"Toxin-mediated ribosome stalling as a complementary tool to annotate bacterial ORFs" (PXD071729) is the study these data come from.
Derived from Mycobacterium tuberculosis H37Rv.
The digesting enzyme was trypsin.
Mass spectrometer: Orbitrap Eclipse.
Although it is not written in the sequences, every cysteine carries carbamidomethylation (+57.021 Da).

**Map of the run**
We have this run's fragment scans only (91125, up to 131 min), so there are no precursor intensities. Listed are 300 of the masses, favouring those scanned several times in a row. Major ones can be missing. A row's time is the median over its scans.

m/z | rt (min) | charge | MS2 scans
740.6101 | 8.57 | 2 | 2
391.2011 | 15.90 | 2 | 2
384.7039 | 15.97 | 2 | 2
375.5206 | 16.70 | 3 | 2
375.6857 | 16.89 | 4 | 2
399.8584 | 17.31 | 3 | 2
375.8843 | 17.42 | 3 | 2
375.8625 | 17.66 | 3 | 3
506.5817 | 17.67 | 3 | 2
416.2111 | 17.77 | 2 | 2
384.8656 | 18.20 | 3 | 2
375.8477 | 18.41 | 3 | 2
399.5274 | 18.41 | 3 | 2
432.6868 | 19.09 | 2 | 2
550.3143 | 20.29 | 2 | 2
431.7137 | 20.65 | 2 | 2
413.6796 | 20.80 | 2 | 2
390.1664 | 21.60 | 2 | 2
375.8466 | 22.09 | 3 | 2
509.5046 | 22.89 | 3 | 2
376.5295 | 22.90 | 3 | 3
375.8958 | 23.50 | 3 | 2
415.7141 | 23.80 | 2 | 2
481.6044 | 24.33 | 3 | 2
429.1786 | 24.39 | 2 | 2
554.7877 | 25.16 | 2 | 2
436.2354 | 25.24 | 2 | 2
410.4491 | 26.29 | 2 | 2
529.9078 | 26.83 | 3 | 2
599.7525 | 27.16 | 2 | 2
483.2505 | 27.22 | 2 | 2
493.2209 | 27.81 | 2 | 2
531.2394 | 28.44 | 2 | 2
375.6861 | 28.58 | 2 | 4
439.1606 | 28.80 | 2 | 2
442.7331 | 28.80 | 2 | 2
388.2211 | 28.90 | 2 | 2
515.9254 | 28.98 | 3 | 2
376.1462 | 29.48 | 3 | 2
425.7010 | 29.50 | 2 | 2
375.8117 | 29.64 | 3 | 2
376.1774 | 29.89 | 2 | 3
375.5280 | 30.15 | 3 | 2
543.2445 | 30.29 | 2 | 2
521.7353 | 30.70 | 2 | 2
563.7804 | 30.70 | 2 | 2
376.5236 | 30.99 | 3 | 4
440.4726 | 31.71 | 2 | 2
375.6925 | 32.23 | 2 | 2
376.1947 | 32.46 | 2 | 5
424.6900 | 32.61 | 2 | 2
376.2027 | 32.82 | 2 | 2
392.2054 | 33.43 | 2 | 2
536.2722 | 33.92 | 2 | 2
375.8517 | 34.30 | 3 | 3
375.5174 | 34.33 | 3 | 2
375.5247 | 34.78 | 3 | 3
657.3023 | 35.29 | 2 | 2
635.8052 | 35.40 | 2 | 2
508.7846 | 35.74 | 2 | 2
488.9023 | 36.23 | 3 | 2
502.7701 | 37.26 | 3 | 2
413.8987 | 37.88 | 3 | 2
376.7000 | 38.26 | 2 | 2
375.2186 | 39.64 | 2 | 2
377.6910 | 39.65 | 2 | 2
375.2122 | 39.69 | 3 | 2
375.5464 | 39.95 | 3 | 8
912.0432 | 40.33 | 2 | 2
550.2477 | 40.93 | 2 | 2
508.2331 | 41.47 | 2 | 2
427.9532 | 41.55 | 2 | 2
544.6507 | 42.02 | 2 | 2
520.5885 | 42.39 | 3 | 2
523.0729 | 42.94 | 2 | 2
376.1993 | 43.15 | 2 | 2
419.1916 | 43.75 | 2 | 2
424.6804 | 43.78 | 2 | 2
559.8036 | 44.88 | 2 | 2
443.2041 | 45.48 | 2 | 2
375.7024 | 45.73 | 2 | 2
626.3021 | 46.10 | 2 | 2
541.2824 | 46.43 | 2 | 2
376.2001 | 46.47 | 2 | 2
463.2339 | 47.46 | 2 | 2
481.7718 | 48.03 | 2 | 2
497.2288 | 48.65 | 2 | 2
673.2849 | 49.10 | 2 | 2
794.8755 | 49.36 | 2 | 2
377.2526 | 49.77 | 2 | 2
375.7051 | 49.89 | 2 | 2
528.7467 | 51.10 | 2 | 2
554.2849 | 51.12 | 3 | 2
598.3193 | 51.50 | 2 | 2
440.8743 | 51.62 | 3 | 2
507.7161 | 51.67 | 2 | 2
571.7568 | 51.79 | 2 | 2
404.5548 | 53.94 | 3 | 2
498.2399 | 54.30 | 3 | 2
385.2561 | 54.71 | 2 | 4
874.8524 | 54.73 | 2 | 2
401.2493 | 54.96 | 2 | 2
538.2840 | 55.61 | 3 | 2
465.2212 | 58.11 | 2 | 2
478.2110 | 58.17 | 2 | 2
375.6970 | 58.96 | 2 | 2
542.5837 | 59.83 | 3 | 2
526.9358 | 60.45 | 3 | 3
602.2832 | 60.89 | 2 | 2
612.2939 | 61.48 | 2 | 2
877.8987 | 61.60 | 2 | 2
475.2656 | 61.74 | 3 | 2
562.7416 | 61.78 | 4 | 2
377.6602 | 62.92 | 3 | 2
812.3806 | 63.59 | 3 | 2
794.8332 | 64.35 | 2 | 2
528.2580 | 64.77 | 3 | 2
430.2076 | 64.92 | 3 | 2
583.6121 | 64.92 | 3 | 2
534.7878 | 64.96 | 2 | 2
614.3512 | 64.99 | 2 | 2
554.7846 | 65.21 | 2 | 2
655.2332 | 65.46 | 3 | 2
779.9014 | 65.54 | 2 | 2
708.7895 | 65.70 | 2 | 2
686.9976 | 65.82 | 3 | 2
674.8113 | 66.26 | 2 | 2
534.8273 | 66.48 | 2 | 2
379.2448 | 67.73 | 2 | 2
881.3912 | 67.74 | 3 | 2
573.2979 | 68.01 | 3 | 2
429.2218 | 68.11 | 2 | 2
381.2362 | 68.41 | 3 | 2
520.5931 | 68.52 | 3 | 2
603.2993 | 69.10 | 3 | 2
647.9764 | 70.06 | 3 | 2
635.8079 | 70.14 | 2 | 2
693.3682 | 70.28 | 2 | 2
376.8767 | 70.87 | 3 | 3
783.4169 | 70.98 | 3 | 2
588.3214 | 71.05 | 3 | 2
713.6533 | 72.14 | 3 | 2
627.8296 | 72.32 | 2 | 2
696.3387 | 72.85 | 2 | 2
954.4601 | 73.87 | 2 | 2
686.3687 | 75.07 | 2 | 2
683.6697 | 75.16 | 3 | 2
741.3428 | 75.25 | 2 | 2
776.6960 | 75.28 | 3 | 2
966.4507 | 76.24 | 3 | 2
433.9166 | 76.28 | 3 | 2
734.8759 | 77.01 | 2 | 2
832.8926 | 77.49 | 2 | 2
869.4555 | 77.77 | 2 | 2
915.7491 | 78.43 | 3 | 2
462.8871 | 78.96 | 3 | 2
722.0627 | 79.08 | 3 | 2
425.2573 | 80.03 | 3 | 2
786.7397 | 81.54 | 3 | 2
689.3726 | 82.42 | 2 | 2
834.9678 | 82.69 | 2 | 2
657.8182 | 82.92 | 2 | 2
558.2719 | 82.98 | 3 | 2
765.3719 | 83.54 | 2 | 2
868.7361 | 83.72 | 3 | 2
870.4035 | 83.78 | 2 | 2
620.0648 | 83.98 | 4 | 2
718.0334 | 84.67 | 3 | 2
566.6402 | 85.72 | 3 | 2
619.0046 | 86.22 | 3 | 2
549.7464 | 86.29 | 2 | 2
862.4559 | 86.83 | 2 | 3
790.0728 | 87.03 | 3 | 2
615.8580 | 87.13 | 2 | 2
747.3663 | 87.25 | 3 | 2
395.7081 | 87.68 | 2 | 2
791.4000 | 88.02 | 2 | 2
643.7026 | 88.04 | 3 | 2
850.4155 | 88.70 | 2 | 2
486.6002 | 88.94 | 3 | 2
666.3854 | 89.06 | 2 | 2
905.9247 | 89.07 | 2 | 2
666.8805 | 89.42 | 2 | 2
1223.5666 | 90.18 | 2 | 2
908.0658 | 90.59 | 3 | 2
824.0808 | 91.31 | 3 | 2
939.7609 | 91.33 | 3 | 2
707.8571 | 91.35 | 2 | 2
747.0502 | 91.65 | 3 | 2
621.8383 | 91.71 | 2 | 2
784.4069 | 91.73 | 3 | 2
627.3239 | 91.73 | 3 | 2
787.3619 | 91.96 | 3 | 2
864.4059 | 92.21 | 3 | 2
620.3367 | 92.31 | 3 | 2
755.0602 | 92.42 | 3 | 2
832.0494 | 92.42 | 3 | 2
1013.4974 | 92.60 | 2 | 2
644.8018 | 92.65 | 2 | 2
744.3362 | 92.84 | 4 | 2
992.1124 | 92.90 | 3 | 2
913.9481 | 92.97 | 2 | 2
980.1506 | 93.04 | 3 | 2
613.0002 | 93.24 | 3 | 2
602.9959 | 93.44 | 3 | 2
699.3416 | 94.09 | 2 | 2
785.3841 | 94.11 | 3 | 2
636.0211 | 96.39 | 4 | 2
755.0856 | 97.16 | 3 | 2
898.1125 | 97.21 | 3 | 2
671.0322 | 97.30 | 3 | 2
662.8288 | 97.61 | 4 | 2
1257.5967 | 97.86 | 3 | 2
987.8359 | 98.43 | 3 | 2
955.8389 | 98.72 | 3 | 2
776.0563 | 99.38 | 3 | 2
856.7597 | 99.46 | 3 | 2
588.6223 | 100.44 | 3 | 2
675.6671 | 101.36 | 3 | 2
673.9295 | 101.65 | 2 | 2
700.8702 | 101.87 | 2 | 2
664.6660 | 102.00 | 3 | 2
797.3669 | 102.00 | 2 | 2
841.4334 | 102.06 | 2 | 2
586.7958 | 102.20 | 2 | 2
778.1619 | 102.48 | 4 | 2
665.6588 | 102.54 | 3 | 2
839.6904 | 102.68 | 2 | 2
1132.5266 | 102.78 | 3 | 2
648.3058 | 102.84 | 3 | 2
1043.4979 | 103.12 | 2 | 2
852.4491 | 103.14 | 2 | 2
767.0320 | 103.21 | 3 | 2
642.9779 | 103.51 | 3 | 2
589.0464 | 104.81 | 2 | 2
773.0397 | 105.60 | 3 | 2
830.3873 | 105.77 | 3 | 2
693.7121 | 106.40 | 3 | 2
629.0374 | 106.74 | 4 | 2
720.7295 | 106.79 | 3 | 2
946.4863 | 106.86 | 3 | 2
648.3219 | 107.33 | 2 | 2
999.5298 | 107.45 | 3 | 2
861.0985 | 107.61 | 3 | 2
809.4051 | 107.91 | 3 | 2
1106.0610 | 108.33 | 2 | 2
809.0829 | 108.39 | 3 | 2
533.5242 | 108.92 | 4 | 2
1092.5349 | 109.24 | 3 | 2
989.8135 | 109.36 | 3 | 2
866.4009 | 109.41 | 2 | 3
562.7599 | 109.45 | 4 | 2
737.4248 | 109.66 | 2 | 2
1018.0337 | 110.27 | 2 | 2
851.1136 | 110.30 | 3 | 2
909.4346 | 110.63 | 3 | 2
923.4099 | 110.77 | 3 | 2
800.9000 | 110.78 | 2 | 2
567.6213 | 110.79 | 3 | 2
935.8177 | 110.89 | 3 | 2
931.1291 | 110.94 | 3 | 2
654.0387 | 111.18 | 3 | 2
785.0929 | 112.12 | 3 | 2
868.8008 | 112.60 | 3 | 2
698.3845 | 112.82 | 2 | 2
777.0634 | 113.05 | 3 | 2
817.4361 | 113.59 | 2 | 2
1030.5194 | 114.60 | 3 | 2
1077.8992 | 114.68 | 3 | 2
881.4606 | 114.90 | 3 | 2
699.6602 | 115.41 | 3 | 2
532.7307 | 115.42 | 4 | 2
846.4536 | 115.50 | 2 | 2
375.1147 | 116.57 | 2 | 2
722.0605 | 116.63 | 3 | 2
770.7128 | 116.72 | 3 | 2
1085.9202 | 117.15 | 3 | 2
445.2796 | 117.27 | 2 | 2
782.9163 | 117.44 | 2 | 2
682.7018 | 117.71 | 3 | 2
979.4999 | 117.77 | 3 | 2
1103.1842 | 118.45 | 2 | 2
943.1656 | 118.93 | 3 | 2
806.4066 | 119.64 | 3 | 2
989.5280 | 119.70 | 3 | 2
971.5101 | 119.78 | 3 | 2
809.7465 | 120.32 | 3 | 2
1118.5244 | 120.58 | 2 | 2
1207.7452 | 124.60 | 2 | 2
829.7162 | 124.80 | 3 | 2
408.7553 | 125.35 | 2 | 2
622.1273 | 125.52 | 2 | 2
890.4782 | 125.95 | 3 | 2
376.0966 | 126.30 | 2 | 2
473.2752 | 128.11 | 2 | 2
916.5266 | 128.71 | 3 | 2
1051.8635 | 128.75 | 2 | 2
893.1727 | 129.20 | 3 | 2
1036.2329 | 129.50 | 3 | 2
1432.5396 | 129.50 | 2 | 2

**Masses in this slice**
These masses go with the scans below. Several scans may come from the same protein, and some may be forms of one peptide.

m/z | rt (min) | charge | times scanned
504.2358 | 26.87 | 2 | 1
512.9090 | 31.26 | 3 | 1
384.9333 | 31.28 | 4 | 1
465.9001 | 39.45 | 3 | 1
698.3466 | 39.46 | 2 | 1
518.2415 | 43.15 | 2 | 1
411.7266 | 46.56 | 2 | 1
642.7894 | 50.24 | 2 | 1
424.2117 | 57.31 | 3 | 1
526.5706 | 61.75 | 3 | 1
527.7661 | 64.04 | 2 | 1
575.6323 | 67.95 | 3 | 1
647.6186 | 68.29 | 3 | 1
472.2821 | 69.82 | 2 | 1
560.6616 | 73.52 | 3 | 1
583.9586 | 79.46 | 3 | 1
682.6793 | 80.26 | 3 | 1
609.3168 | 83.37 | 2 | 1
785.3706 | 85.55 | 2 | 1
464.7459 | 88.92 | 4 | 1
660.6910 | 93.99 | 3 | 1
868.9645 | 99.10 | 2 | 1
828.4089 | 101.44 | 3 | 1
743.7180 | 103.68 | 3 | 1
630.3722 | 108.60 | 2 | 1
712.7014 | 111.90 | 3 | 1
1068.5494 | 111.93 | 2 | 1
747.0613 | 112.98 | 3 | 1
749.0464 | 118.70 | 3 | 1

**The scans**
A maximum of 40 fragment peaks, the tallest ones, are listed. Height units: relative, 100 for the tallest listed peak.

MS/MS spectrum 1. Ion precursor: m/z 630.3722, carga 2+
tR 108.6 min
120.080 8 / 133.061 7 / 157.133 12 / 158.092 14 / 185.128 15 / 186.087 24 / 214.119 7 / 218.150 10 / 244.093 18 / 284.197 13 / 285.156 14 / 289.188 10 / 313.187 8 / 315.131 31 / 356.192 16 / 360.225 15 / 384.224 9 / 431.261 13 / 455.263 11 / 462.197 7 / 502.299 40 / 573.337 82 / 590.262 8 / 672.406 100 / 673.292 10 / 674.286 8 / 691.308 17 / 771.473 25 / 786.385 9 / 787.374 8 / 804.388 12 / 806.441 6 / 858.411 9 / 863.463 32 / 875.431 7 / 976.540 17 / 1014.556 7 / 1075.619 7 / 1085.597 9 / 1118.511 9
Candidate: ALVLGGALDW(+3.99)LK, very low
From: Serine/threonine-protein kinase PknG (pknG, P9WI73), if the peptide is right
Peak labels: 806.44 [y7] | 863.46 [y8] | 976.54 [y9] | 1075.62 [y10] | 185.13 [b2] | 284.20 [b3] | 157.13 [a2]

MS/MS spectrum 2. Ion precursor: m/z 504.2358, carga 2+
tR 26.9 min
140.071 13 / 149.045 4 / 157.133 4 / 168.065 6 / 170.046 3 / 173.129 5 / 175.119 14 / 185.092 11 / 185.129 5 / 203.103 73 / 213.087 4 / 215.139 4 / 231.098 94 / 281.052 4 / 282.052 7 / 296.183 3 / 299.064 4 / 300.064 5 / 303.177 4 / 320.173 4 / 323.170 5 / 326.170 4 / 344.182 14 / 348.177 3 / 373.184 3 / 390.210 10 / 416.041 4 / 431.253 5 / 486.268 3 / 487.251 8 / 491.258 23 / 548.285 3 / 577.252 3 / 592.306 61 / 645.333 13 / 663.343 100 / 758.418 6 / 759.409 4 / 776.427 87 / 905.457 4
Candidate: no peptide assigned
Part of the spectrum fits: TEIATTSGAR, charge 2, m/z 503.76; its peaks: 175.12 [y1] | 231.10 [b2] | 303.18 [y3] | 344.18 [b3] | 390.21 [y4] | 491.26 [y5] | 592.31 [y6] | 663.34 [y7] | 776.43 [y8]

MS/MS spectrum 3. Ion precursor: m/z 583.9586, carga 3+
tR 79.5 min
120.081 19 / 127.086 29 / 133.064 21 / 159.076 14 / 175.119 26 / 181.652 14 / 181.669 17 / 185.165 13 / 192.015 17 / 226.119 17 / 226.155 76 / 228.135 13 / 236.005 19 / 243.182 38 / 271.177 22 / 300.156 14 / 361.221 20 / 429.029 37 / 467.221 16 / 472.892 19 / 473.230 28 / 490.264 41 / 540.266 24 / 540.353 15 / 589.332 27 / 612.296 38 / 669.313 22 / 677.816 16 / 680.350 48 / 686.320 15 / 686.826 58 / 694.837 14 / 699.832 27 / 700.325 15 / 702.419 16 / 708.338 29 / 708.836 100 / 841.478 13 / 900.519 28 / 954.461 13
Candidate: GEILNPAM(+15.99)DLPDVHGR, fairly high
From: Mycothiol S-conjugate amidase (mca, P9WJN1)
Peak labels: 175.12 [y1] | 680.35 [y6] | 612.30 [y11++] | 669.31 [y12++] | 300.16 [b3] | 159.08 [a2]

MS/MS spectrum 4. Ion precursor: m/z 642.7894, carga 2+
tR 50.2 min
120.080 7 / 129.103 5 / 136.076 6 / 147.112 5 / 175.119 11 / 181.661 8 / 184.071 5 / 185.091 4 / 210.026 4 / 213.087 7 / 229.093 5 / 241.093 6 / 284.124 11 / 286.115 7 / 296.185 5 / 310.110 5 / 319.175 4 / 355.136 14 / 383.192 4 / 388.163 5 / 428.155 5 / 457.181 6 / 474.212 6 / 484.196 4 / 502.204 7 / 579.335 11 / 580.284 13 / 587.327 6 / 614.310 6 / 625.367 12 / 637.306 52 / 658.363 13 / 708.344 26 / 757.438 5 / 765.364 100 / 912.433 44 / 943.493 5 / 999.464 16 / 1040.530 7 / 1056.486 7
Candidate: MQM(+15.99)LQDEFAR, low or M(+15.99)QMLQDEFAR, very low
Localization is not certain.
From: Mycothiol S-conjugate amidase (mca, P9WJN1)
Peak labels (best match): 175.12 [y1] | 637.31 [y5] | 765.36 [y6] | 120.08 [imm(F)]

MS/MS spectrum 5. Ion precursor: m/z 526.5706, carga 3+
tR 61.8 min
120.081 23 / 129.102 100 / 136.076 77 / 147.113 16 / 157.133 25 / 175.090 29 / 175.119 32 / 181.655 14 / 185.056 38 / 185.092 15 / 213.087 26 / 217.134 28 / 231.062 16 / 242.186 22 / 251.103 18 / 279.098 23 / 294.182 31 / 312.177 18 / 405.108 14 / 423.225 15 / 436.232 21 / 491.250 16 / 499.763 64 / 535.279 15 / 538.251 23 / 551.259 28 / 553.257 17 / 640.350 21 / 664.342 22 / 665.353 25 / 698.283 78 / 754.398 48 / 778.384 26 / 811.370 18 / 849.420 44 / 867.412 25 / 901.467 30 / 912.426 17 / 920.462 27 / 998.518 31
Candidate: DDYDAPFNNTIHR, high
From: Uncharacterized protein Rv0559c (Rv0559c, P9WKL3)
Peak labels: 175.12 [y1] | 312.18 [y2] | 640.35 [y5] | 754.40 [y6] | 901.47 [y7] | 998.52 [y8] | 499.76 [y8++] | 535.28 [y9++] | 231.06 [b2] | 491.25 [y8-NH3++] | 120.08 [imm(F)] | 136.08 [imm(Y)]

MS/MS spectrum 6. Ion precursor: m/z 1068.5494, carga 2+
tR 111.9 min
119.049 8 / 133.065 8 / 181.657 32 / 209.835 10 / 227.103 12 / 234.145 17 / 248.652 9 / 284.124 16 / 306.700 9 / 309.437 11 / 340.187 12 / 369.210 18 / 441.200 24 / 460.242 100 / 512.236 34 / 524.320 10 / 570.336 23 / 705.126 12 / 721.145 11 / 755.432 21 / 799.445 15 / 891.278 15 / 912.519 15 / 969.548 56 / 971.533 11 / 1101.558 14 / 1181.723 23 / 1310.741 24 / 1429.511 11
Candidate: APDIDPLEALMTNPVVPESK, fairly high
From: Serine/threonine-protein kinase PknG (pknG, P9WI73)
Peak labels: 234.15 [y2] | 460.24 [y4] | 755.43 [y7] | 1101.56 [y10] | 284.12 [b3] | 512.24 [b5] | 340.19 [internal PLE] | 441.20 [internal PDID]

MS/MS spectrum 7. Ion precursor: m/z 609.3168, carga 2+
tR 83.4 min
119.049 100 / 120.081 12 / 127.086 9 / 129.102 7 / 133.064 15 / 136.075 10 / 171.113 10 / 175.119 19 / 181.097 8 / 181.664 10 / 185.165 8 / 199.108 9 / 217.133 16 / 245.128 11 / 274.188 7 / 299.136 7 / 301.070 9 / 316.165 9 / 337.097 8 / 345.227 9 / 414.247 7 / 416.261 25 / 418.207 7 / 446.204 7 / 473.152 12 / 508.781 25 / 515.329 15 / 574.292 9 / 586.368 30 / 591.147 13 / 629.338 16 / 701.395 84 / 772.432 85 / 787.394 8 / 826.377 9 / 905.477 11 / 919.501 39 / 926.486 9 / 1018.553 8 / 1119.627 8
Candidate: SGGPFADAVAAVR, high
From: Serine/threonine-protein kinase PknA (pknA, P9WI83)
Peak labels: 175.12 [y1] | 274.19 [y2] | 345.23 [y3] | 416.26 [y4] | 515.33 [y5] | 586.37 [y6] | 701.40 [y7] | 772.43 [y8] | 919.50 [y9] | 508.78 [y10++] | 299.14 [b4] | 446.20 [b5] | 418.21 [a5] | 171.11 [internal AV] | 217.13 [internal PF-CO] | 245.13 [internal PF] | 316.17 [internal PFA] | 120.08 [imm(F)]

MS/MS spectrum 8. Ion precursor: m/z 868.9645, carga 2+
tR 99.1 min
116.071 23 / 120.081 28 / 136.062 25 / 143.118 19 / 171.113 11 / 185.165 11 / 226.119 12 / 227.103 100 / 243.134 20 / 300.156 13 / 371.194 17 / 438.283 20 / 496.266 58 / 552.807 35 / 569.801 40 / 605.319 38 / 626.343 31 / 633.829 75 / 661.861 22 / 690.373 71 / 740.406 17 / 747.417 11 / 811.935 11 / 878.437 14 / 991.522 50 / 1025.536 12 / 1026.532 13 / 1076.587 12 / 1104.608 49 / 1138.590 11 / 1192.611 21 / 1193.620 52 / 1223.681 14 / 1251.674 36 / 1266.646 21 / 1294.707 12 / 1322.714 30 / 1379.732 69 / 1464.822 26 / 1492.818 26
Candidate: IPARPPETELFAGIEP, high
From: Mycothiol S-conjugate amidase (mca, P9WJN1)
Peak labels: 116.07 [y1] | 438.28 [b4] | 991.52 [b9] | 496.27 [b9++] | 1104.61 [b10] | 552.81 [b10++] | 1251.67 [b11] | 626.34 [b11++] | 1322.71 [b12] | 661.86 [b12++] | 1379.73 [b13] | 690.37 [b13++] | 1492.82 [b14] | 227.10 [y2-H2O] | 1223.68 [a11] | 1464.82 [a14] | 143.12 [internal GI-CO] | 171.11 [internal GI] | 243.13 [internal EL] | 300.16 [internal GIE] | 371.19 [internal AGIE] | 120.08 [imm(F)]

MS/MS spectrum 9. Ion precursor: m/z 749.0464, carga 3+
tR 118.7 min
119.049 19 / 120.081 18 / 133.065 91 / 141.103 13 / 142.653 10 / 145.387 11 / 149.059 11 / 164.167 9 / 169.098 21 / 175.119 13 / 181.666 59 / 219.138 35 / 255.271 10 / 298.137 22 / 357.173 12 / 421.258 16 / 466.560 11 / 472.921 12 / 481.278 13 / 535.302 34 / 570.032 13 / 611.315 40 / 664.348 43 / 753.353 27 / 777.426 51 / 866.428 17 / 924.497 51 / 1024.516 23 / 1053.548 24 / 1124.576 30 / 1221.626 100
Candidate: GTPNELGGANIPAEFLENFVR, fairly high
From: Diacylglycerol acyltransferase/mycolyltransferase Ag85B (fbpB, P9WQP1)
Peak labels: 175.12 [y1] | 421.26 [y3] | 535.30 [y4] | 664.35 [y5] | 777.43 [y6] | 924.50 [y7] | 1053.55 [y8] | 1124.58 [y9] | 1221.63 [y10] | 611.32 [y10++] | 1024.52 [b11] | 141.10 [internal PA-CO] | 169.10 [internal PA] | 120.08 [imm(F)]

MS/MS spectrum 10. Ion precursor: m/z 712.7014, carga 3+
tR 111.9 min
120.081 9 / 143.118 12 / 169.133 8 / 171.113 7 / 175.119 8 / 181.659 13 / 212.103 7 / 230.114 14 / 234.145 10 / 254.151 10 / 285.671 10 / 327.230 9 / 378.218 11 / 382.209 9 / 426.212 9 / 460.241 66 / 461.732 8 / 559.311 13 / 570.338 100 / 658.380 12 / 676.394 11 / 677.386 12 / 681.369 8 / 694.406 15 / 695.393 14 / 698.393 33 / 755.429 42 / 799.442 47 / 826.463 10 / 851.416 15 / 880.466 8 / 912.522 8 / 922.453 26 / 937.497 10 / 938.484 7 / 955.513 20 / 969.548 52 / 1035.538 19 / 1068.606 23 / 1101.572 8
Same neutral mass as scan 6, at another charge and at about the same time. The peaks in common include that scan's y2, y4, y7 and y10.
Candidate: APDIDPLEALMTNPVVPESK, fairly high
From: Serine/threonine-protein kinase PknG (pknG, P9WI73)
Peak labels: 234.15 [y2] | 460.24 [y4] | 559.31 [y5] | 658.38 [y6] | 755.43 [y7] | 378.22 [y7++] | 1101.57 [y10] | 851.42 [b8] | 922.45 [b9] | 1035.54 [b10]
Further peaks fit a co-eluting peptide: GLTQIELAELVGLTQPAINR, charge 3, m/z 712.74; its peaks: 171.11 [b2] | 175.12 [y1] | 570.34 [y5] | 698.39 [y6] | 799.44 [y7] | 826.46 [b8] | 955.51 [b9] | 969.55 [y9]

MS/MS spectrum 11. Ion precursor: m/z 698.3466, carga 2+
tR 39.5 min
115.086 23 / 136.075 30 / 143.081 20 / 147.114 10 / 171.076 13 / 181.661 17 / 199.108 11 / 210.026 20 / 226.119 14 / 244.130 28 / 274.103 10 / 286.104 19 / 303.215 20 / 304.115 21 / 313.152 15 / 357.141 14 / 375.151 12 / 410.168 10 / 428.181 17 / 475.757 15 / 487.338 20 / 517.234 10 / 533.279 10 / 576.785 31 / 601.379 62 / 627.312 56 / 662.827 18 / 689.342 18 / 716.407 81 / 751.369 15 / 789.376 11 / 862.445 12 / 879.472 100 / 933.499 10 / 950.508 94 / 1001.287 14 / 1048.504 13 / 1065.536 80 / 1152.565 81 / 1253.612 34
Candidate: AATSDAYDNALRK, high
From: Thioredoxin-like reductase Rv2466c (Rv2466c, O53193)
Peak labels: 147.11 [y1] | 303.22 [y2] | 487.34 [y4] | 601.38 [y5] | 716.41 [y6] | 879.47 [y7] | 950.51 [y8] | 475.76 [y8++] | 1065.54 [y9] | 1152.57 [y10] | 576.79 [y10++] | 1253.61 [y11] | 627.31 [y11++] | 662.83 [y12++] | 143.08 [b2] | 244.13 [b3] | 862.45 [y7-NH3] | 1048.50 [y9-NH3] | 226.12 [b3-H2O] | 313.15 [b4-H2O] | 428.18 [b5-H2O] | 115.09 [a2] | 689.34 [parent-H2O++] | 274.10 [internal SDA] | 286.10 [internal TSD-H2O] | 304.12 [internal TSD] | 375.15 [internal ATSD] | 136.08 [imm(Y)]

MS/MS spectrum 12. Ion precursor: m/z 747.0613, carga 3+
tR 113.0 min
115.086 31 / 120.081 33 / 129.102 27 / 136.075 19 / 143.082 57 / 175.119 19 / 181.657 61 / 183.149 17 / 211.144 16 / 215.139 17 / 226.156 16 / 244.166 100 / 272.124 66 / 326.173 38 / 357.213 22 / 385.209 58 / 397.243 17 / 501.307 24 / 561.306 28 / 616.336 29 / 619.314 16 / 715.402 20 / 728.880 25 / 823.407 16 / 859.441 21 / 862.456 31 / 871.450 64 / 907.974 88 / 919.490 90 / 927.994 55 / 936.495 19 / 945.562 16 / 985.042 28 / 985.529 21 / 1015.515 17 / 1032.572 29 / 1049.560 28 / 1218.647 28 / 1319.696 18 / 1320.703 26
Candidate: AAEILGVEHTWLGFVDSGLPK, high
From: Mycothiol S-conjugate amidase (mca, P9WJN1)
Peak labels: 244.17 [y2] | 501.31 [y5] | 616.34 [y6] | 715.40 [y7] | 862.46 [y8] | 919.49 [y9] | 1032.57 [y10] | 1218.65 [y11] | 1319.70 [y12] | 728.88 [y13++] | 871.45 [y16++] | 927.99 [y17++] | 143.08 [b2] | 272.12 [b3] | 385.21 [b4] | 1320.70 [b12] | 129.10 [y1-H2O] | 226.16 [y2-H2O] | 397.24 [y4-NH3] | 115.09 [a2] | 357.21 [a4] | 183.15 [internal LP-CO] | 211.14 [internal LP] | 120.08 [imm(F)]

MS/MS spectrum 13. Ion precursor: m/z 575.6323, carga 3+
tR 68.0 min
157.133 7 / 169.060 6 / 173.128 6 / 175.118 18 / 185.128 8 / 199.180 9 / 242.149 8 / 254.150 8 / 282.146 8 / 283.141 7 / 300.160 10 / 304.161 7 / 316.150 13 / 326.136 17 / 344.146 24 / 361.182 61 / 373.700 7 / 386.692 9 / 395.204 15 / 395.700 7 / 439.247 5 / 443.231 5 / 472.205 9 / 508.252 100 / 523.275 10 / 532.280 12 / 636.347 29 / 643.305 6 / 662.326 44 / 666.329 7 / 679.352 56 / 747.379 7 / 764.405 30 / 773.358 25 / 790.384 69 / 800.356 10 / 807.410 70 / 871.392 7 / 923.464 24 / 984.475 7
Candidate: LALAATAELAGNTDEHK, fairly high
From: Serine/threonine-protein kinase PknG (pknG, P9WI73)
Peak labels: 800.36 [y7] | 871.39 [y8] | 984.48 [y9] | 643.31 [y12++] | 185.13 [b2] | 395.20 [y3-H2O] | 157.13 [a2]

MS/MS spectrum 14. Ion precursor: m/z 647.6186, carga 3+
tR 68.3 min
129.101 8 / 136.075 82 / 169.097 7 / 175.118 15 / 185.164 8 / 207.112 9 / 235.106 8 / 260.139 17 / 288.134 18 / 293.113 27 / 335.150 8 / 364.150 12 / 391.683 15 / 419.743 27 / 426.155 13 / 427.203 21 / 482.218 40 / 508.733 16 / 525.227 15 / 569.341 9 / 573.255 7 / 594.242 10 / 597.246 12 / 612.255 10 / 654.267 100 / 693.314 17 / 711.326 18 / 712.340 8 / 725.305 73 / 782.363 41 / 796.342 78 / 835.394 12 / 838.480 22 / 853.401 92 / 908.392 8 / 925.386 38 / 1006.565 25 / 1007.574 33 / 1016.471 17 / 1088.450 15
Candidate: CHQVSVAAYEAAGDFCR, high
From: Mycothiol S-conjugate amidase (mca, P9WJN1)
Peak labels: 175.12 [y1] | 335.15 [y2] | 482.22 [y3] | 597.25 [y4] | 654.27 [y5] | 725.31 [y6] | 796.34 [y7] | 925.39 [y8] | 1088.45 [y9] | 426.16 [b3] | 525.23 [b4] | 612.26 [b5] | 711.33 [b6] | 782.36 [b7] | 391.68 [b7++] | 853.40 [b8] | 427.20 [b8++] | 1016.47 [b9] | 508.73 [b9++] | 573.26 [b10++] | 594.24 [b5-H2O] | 693.31 [b6-H2O] | 835.39 [b8-H2O] | 207.11 [internal AY-CO] | 235.11 [internal AY] | 293.11 [internal YE] | 364.15 [internal AYE] | 136.08 [imm(Y)]

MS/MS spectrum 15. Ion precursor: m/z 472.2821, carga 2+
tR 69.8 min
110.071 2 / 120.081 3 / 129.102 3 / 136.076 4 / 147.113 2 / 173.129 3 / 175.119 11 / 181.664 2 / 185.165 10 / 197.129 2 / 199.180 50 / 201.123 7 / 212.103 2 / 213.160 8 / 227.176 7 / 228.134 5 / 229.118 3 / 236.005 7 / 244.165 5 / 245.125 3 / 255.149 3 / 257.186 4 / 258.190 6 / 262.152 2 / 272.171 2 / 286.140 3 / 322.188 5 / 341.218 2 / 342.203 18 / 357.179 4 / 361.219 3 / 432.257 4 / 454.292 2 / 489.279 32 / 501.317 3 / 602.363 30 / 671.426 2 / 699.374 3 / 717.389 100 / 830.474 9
Candidate: LIDLGAVSR, high
From: Serine/threonine-protein kinase PknG (pknG, P9WI73)
Peak labels: 175.12 [y1] | 262.15 [y2] | 361.22 [y3] | 432.26 [y4] | 489.28 [y5] | 602.36 [y6] | 717.39 [y7] | 830.47 [y8] | 227.18 [b2] | 342.20 [b3] | 245.13 [y2-NH3] | 699.37 [y7-H2O] | 199.18 [a2] | 201.12 [internal ID-CO] | 228.13 [internal GAV] | 229.12 [internal ID] | 286.14 [internal DLG] | 341.22 [internal LGAV] | 357.18 [internal DLGA]

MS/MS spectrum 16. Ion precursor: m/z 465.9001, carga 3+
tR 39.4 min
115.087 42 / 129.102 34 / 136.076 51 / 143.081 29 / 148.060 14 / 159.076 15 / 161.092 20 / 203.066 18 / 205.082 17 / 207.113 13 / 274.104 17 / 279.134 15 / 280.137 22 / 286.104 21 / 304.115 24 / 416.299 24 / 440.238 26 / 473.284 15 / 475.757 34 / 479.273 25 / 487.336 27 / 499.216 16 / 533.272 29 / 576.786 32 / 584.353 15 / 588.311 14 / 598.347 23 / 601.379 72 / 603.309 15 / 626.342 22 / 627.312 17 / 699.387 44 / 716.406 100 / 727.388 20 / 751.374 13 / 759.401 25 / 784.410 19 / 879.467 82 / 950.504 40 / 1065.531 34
Same neutral mass as scan 11, at another charge and at about the same time. Shared peaks include scan 11's y5, y6, y7, y8, y8++, y9, y10++ and y11++.
Candidate: AATSDAYDNALRK, high
From: Thioredoxin-like reductase Rv2466c (Rv2466c, O53193)
Peak labels: 416.30 [y3] | 487.34 [y4] | 601.38 [y5] | 716.41 [y6] | 879.47 [y7] | 440.24 [y7++] | 950.50 [y8] | 475.76 [y8++] | 1065.53 [y9] | 533.27 [y9++] | 576.79 [y10++] | 627.31 [y11++] | 143.08 [b2] | 129.10 [y1-H2O] | 584.35 [y5-NH3] | 499.22 [b6-H2O] | 115.09 [a2] | 203.07 [internal SD] | 274.10 [internal SDA] | 286.10 [internal TSD-H2O] | 304.12 [internal TSD] | 136.08 [imm(Y)]
Further peaks fit a co-eluting peptide: RPPQFTGE, charge 2, m/z 466.23; its peaks: 148.06 [y1] | 205.08 [y2] | 479.27 [b4] | 626.34 [b5] | 727.39 [b6] | 784.41 [b7]

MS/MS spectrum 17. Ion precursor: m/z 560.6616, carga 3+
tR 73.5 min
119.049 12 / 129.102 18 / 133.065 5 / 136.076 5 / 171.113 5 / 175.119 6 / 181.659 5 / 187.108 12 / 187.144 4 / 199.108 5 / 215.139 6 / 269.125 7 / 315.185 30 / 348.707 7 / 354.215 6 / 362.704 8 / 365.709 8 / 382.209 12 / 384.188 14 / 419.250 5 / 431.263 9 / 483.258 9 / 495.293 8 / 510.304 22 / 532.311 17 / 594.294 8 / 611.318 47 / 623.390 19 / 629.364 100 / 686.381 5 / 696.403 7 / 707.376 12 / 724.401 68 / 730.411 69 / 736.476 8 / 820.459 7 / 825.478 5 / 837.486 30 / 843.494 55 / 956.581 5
Candidate: DVKPGNILITPTGQVK, fairly high
From: Serine/threonine-protein kinase PknA (pknA, P9WI83)
Peak labels: 431.26 [y4] | 532.31 [y5] | 629.36 [y6] | 315.19 [y6++] | 730.41 [y7] | 365.71 [y7++] | 843.49 [y8] | 956.58 [y9] | 611.32 [b6] | 724.40 [b7] | 362.70 [b7++] | 837.49 [b8] | 419.25 [b8++] | 129.10 [y1-H2O] | 825.48 [y8-H2O] | 594.29 [b6-NH3] | 707.38 [b7-NH3] | 820.46 [b8-NH3] | 187.11 [a2] | 696.40 [a7] | 171.11 [internal TP-CO] | 187.14 [internal IT-CO] | 199.11 [internal TP] | 215.14 [internal IT] | 269.13 [internal PGN] | 382.21 [internal PGNI] | 384.19 [internal PTGQ] | 483.26 [internal PTGQV] | 495.29 [internal PGNIL]

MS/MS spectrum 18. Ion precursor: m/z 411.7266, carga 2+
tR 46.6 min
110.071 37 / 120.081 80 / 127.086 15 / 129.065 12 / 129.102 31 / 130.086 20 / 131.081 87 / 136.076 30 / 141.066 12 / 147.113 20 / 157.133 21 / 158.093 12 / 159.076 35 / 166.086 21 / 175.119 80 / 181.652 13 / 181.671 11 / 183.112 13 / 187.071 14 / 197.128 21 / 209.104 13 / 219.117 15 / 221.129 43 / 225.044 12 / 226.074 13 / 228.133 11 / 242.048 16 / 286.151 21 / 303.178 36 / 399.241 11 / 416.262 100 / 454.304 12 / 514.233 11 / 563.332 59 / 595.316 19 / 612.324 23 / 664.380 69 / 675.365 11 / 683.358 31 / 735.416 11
Candidate: SATFLQR, high
From: Uncharacterized protein Rv0559c (Rv0559c, P9WKL3)
Peak labels: 175.12 [y1] | 303.18 [y2] | 416.26 [y3] | 563.33 [y4] | 664.38 [y5] | 735.42 [y6] | 159.08 [b2] | 158.09 [y1-NH3] | 286.15 [y2-NH3] | 399.24 [y3-NH3] | 141.07 [b2-H2O] | 131.08 [a2] | 120.08 [imm(F)]

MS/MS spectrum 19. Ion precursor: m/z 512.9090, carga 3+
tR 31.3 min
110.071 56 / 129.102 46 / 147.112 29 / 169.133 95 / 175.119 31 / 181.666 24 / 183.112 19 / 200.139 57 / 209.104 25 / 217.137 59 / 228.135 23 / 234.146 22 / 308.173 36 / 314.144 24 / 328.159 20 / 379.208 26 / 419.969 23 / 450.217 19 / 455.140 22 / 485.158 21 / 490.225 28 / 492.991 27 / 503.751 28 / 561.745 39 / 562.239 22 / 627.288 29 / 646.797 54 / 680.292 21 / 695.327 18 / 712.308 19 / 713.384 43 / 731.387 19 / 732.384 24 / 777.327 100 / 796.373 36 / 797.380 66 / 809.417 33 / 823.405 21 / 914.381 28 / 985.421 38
Candidate: LMAVHAHPDDESSK, high
From: Mycothiol S-conjugate amidase (mca, P9WJN1)
Peak labels: 147.11 [y1] | 234.15 [y2] | 450.22 [y4] | 777.33 [y7] | 914.38 [y8] | 985.42 [y9] | 561.75 [y10++] | 646.80 [y12++] | 712.31 [y13++] | 129.10 [y1-H2O] | 217.14 [a2] | 308.17 [internal AVH] | 379.21 [internal AVHA] | 110.07 [imm(H)]

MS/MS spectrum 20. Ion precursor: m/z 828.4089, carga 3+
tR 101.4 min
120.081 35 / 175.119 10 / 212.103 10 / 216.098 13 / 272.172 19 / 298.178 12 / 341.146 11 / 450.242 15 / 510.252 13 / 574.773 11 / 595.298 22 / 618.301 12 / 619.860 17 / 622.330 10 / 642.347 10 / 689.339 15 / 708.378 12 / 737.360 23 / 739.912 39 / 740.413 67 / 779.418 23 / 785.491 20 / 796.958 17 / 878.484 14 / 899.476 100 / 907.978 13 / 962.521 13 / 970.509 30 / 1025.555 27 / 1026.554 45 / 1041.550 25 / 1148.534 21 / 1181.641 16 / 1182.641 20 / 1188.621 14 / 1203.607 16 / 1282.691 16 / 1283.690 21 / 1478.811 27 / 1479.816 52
Candidate: AHATQIDPNAEFFAAPLAWQER, high
From: Mycothiol S-conjugate amidase (mca, P9WJN1)
Peak labels: 175.12 [y1] | 618.30 [y4] | 689.34 [y5] | 899.48 [y7] | 450.24 [y7++] | 970.51 [y8] | 1041.55 [y9] | 1188.62 [y10] | 622.33 [b6] | 737.36 [b7] | 510.25 [b10++] | 1148.53 [b11] | 574.77 [b11++] | 120.08 [imm(F)]
Further peaks fit a co-eluting peptide: DTNTGAETTLPVTGVFVAIGHEPR, charge 3, m/z 828.09; its peaks: 272.17 [y2] | 595.30 [y5] | 708.38 [y6] | 779.42 [y7] | 878.48 [y8] | 1025.56 [y9] | 1181.64 [y11] | 1282.69 [y12] | 1478.81 [y14]

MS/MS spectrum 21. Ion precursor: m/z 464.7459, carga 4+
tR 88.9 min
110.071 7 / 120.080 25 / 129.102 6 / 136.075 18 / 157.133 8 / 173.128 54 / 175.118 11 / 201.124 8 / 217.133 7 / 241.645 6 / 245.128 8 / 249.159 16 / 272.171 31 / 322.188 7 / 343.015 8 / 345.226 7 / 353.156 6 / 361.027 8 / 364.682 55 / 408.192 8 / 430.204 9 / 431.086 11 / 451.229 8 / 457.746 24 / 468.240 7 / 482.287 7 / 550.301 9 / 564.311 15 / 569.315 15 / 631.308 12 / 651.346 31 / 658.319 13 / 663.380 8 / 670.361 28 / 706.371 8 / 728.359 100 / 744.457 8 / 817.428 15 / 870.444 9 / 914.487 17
Candidate: ASTNHILGFPFTSHGLR isolated at M+1, fairly high
From: Serine/threonine-protein kinase PknG (pknG, P9WI73)
Peak labels: 175.12 [y1] | 345.23 [y3] | 482.29 [y4] | 241.65 [y4++] | 569.32 [y5] | 670.36 [y6] | 817.43 [y7] | 914.49 [y8] | 457.75 [y8++] | 353.16 [internal TNH] | 110.07 [imm(H)] | 120.08 [imm(F)]

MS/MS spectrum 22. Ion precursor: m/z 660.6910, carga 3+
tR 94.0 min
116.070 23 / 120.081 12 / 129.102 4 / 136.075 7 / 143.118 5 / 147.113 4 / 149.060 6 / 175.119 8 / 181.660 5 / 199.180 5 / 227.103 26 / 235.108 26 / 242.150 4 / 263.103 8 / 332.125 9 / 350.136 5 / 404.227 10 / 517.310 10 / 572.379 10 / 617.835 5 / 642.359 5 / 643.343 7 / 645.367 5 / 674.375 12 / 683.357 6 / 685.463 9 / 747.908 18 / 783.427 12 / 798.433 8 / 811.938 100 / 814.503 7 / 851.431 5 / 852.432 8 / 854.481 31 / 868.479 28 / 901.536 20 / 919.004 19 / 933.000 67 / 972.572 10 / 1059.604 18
Against scan 8, the neutral mass is about 243.14 Da heavier. Shared peaks include that scan's y1. Moved by the same mass, divided by the ion's charge: that scan's b9++ to 617.84 (b11++ here), b10++ to 674.38 (b12++ here), b11++ to 747.91 (b13++ here), b12++ to 783.43 (b14++ here), b13++ to 811.94 (b15++ here).
Candidate: SRIPARPPETELFAGIEP, fairly high
From: Mycothiol S-conjugate amidase (mca, P9WJN1)
Peak labels: 116.07 [y1] | 617.84 [b11++] | 674.38 [b12++] | 747.91 [b13++] | 783.43 [b14++] | 811.94 [b15++] | 868.48 [b16++] | 933.00 [b17++] | 227.10 [y2-H2O] | 242.15 [internal AGI] | 120.08 [imm(F)]
Further peaks fit a co-eluting peptide: DFSASELGAIAIK, charge 2, m/z 661.35; its peaks: 147.11 [y1] | 263.10 [b2] | 350.14 [b3] | 572.38 [y6] | 685.46 [y7] | 814.50 [y8] | 901.54 [y9] | 972.57 [y10] | 1059.60 [y11]

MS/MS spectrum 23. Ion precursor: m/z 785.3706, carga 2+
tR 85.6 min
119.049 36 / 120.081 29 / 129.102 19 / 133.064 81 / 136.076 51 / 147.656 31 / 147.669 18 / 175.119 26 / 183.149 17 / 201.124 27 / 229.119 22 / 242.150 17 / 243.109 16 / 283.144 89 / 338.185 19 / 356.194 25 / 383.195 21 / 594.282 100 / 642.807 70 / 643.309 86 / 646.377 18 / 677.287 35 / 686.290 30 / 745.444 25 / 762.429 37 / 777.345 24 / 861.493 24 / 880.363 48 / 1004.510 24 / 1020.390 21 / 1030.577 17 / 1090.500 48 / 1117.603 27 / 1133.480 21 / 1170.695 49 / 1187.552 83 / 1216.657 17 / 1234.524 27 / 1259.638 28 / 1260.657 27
Candidate: GDLPPPLPDDCFAR, fairly high
From: Mycothiol S-conjugate amidase (mca, P9WJN1)
Peak labels: 175.12 [y1] | 880.36 [y7] | 1090.50 [y9] | 1187.55 [y10] | 594.28 [y10++] | 642.81 [y11++] | 383.20 [b4] | 120.08 [imm(F)] | 643.31 [y11++ isotope]

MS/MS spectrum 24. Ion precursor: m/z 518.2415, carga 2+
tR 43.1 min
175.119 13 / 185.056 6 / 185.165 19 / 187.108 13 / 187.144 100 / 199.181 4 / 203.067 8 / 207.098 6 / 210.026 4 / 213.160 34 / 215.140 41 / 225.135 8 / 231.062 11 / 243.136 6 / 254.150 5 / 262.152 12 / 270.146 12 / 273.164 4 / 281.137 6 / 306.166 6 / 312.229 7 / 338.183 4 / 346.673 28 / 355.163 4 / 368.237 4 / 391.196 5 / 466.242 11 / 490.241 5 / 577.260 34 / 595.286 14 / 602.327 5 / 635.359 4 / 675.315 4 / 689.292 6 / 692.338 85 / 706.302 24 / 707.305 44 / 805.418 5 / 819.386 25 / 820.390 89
Candidate: DDLPEQYR, high
From: Thioredoxin-like reductase Rv2466c (Rv2466c, O53193)
Peak labels: 175.12 [y1] | 338.18 [y2] | 466.24 [y3] | 595.29 [y4] | 692.34 [y5] | 346.67 [y5++] | 805.42 [y6] | 231.06 [b2] | 675.32 [y5-NH3] | 203.07 [a2] | 355.16 [internal PEQ]
Further peaks fit a co-eluting peptide: TLLEGEESR, charge 2, m/z 517.26; its peaks: 215.14 [b2] | 262.15 [y2] | 391.20 [y3] | 577.26 [y5] | 706.30 [y6] | 819.39 [y7]

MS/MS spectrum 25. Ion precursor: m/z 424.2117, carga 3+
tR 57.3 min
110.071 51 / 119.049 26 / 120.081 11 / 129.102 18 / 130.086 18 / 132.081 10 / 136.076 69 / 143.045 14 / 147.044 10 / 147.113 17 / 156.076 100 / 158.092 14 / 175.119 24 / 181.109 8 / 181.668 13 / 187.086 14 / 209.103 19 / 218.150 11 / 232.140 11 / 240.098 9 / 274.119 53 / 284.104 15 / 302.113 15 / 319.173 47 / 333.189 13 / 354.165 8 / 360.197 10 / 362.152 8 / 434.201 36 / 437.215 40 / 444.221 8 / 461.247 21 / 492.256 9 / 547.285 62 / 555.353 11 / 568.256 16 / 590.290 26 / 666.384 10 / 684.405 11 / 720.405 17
Candidate: HALDMLEQTGR, high
From: Serine/threonine-protein kinase PknA (pknA, P9WI83)
Peak labels: 175.12 [y1] | 232.14 [y2] | 333.19 [y3] | 461.25 [y4] | 590.29 [y5] | 209.10 [b2] | 437.22 [b4] | 568.26 [b5] | 158.09 [y1-NH3] | 444.22 [y4-NH3] | 181.11 [a2] | 110.07 [imm(H)]

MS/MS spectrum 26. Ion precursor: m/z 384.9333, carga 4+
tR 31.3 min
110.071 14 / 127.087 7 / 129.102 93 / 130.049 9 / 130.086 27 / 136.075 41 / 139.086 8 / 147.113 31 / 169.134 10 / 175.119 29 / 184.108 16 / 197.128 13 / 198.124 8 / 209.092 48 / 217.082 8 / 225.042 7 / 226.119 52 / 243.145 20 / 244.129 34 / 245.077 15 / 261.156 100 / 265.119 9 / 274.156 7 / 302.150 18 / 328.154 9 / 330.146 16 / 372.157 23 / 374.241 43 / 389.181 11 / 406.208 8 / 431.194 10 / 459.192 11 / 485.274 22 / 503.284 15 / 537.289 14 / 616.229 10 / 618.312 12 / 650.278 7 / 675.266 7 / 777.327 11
Candidate: LMAVHAHPDDESSK, low
From: Mycothiol S-conjugate amidase (mca, P9WJN1), if the peptide is right
Peak labels: 147.11 [y1] | 777.33 [y7] | 129.10 [y1-H2O] | 130.09 [y1-NH3] | 110.07 [imm(H)]
Further peaks fit a co-eluting peptide: NKYEDEINK, charge 3, m/z 384.86; its peaks: 243.15 [b2] | 261.16 [y2] | 374.24 [y3] | 406.21 [b3] | 503.28 [y4] | 618.31 [y5] | 650.28 [b5]

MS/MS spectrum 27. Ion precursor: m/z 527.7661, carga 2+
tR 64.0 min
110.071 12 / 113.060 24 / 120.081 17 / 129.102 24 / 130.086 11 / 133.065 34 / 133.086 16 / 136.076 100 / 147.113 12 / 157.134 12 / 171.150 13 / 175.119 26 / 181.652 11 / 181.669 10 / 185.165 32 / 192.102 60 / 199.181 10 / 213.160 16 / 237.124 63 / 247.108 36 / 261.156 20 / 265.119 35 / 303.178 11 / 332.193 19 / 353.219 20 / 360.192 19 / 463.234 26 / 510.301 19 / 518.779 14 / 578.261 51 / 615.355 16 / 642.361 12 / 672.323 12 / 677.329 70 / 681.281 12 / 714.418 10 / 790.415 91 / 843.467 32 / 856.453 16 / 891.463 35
Candidate: YTLVDMANK, high
From: Serine/threonine-protein kinase PknG (pknG, P9WI73)
Peak labels: 147.11 [y1] | 261.16 [y2] | 332.19 [y3] | 463.23 [y4] | 578.26 [y5] | 677.33 [y6] | 790.42 [y7] | 891.46 [y8] | 265.12 [b2] | 129.10 [y1-H2O] | 130.09 [y1-NH3] | 247.11 [b2-H2O] | 360.19 [b3-H2O] | 237.12 [a2] | 185.17 [internal LV-CO] | 213.16 [internal LV] | 136.08 [imm(Y)]

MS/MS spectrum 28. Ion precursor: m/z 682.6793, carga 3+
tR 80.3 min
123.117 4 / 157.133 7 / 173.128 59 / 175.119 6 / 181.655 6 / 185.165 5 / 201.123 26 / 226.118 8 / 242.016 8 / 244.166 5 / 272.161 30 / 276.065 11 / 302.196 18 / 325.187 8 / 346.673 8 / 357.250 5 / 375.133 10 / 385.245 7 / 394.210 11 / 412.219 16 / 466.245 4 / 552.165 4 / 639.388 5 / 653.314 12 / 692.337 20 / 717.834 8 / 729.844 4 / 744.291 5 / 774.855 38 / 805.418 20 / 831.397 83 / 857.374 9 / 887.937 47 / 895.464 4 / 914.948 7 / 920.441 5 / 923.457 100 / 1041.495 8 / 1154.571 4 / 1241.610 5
Compared with scan 24, this peptide measures about 1010.55 Da heavier. Recurring here: scan 24's y1, y3, y5, y5++ and y6. Shifted by that mass: scan 24's b2 to 1241.61 (b11 here).
Candidate: SLAILNENRDDLPEQYR, high
From: Thioredoxin-like reductase Rv2466c (Rv2466c, O53193)
Peak labels: 175.12 [y1] | 466.25 [y3] | 692.34 [y5] | 346.67 [y5++] | 805.42 [y6] | 920.44 [y7] | 653.31 [y10++] | 717.83 [y11++] | 774.86 [y12++] | 831.40 [y13++] | 887.94 [y14++] | 923.46 [y15++] | 201.12 [b2] | 272.16 [b3] | 385.25 [b4] | 1241.61 [b11] | 394.21 [y6-H2O++] | 914.95 [y15-NH3++] | 173.13 [a2] | 244.17 [a3] | 357.25 [a4]

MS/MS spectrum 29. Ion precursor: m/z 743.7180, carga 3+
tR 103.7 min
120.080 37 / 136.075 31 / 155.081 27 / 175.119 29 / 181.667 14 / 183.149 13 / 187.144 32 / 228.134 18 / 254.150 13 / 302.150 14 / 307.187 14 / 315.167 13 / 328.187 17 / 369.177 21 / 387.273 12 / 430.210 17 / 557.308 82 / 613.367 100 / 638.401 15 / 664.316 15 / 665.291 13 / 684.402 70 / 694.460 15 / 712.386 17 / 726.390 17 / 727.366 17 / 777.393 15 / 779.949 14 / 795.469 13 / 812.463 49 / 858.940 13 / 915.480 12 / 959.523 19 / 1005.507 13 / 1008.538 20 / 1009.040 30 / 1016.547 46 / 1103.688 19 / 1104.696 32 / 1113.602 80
Candidate: INSFGYLYGTPGFQAPEIVR, high
From: Serine/threonine-protein kinase PknG (pknG, P9WI73)
Peak labels: 175.12 [y1] | 387.27 [y3] | 613.37 [y5] | 307.19 [y5++] | 684.40 [y6] | 812.46 [y7] | 959.52 [y8] | 1016.55 [y9] | 1113.60 [y10] | 557.31 [y10++] | 228.13 [b2] | 315.17 [b3] | 664.32 [b6-H2O] | 665.29 [b6-NH3] | 777.39 [b7-H2O] | 155.08 [internal PG] | 302.15 [internal PGF] | 430.21 [internal PGFQ] | 120.08 [imm(F)] | 136.08 [imm(Y)]

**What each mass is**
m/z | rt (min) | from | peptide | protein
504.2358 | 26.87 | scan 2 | unlabelled | -
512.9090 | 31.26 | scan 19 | LMAVHAHPDDESSK | mca
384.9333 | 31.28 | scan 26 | LMAVHAHPDDESSK (uncertain) | mca, if the peptide is right
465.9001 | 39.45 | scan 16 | AATSDAYDNALRK | Rv2466c
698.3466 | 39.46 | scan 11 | AATSDAYDNALRK | Rv2466c
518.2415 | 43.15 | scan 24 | DDLPEQYR | Rv2466c
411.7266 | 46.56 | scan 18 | SATFLQR | Rv0559c
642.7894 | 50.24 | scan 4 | MQM(+15.99)LQDEFAR (site uncertain) | mca
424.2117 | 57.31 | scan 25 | HALDMLEQTGR | pknA
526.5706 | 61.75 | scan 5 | DDYDAPFNNTIHR | Rv0559c
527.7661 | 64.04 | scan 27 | YTLVDMANK | pknG
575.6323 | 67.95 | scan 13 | LALAATAELAGNTDEHK | pknG
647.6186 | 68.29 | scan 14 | CHQVSVAAYEAAGDFCR | mca
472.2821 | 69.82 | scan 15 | LIDLGAVSR | pknG
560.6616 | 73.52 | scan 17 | DVKPGNILITPTGQVK | pknA
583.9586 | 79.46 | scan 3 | GEILNPAM(+15.99)DLPDVHGR | mca
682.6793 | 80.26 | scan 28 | SLAILNENRDDLPEQYR | Rv2466c
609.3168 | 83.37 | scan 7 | SGGPFADAVAAVR | pknA
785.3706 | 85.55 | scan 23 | GDLPPPLPDDCFAR | mca
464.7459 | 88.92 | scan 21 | ASTNHILGFPFTSHGLR isolated at M+1 | pknG
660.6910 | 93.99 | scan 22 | SRIPARPPETELFAGIEP | mca
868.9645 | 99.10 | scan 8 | IPARPPETELFAGIEP | mca
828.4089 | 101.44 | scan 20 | AHATQIDPNAEFFAAPLAWQER | mca
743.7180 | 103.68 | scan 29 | INSFGYLYGTPGFQAPEIVR | pknG
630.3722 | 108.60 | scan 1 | ALVLGGALDW(+3.99)LK (only a guess) | pknG, if the peptide is right
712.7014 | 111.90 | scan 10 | APDIDPLEALMTNPVVPESK | pknG
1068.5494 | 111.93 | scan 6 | APDIDPLEALMTNPVVPESK | pknG
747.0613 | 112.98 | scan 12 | AAEILGVEHTWLGFVDSGLPK | mca
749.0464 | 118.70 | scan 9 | GTPNELGGANIPAEFLENFVR | fbpB

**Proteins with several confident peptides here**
- Scans 3, 4, 8, 12, 14, 19, 20, 22 and 23: 9 peptides of Mycothiol S-conjugate amidase (mca, P9WJN1). These scans cover residues 6-19, 45-60, 72-106, 145-161, 185-194, 238-259 and 271-288 of its 288 residues. Scan 26 may belong here too.
- Scans 5 and 18: 2 peptides of Uncharacterized protein Rv0559c (Rv0559c, P9WKL3). These scans cover residues 26-38 and 70-76 of its 112 residues.
- Scans 6, 10, 13, 15, 21, 27 and 29: 6 peptides of Serine/threonine-protein kinase PknG (pknG, P9WI73). These scans cover residues 84-103, 291-319, 574-590, 698-714 and 735-743 of its 750 residues. Scan 1 may belong here too.
- Scans 7, 17 and 25: 3 peptides of Serine/threonine-protein kinase PknA (pknA, P9WI83). These scans cover residues 117-127, 141-156 and 263-275 of its 431 residues.
- Scans 11, 16, 24 and 28: 3 peptides of Thioredoxin-like reductase Rv2466c (Rv2466c, O53193). These scans cover residues 46-62 and 126-138 of its 207 residues.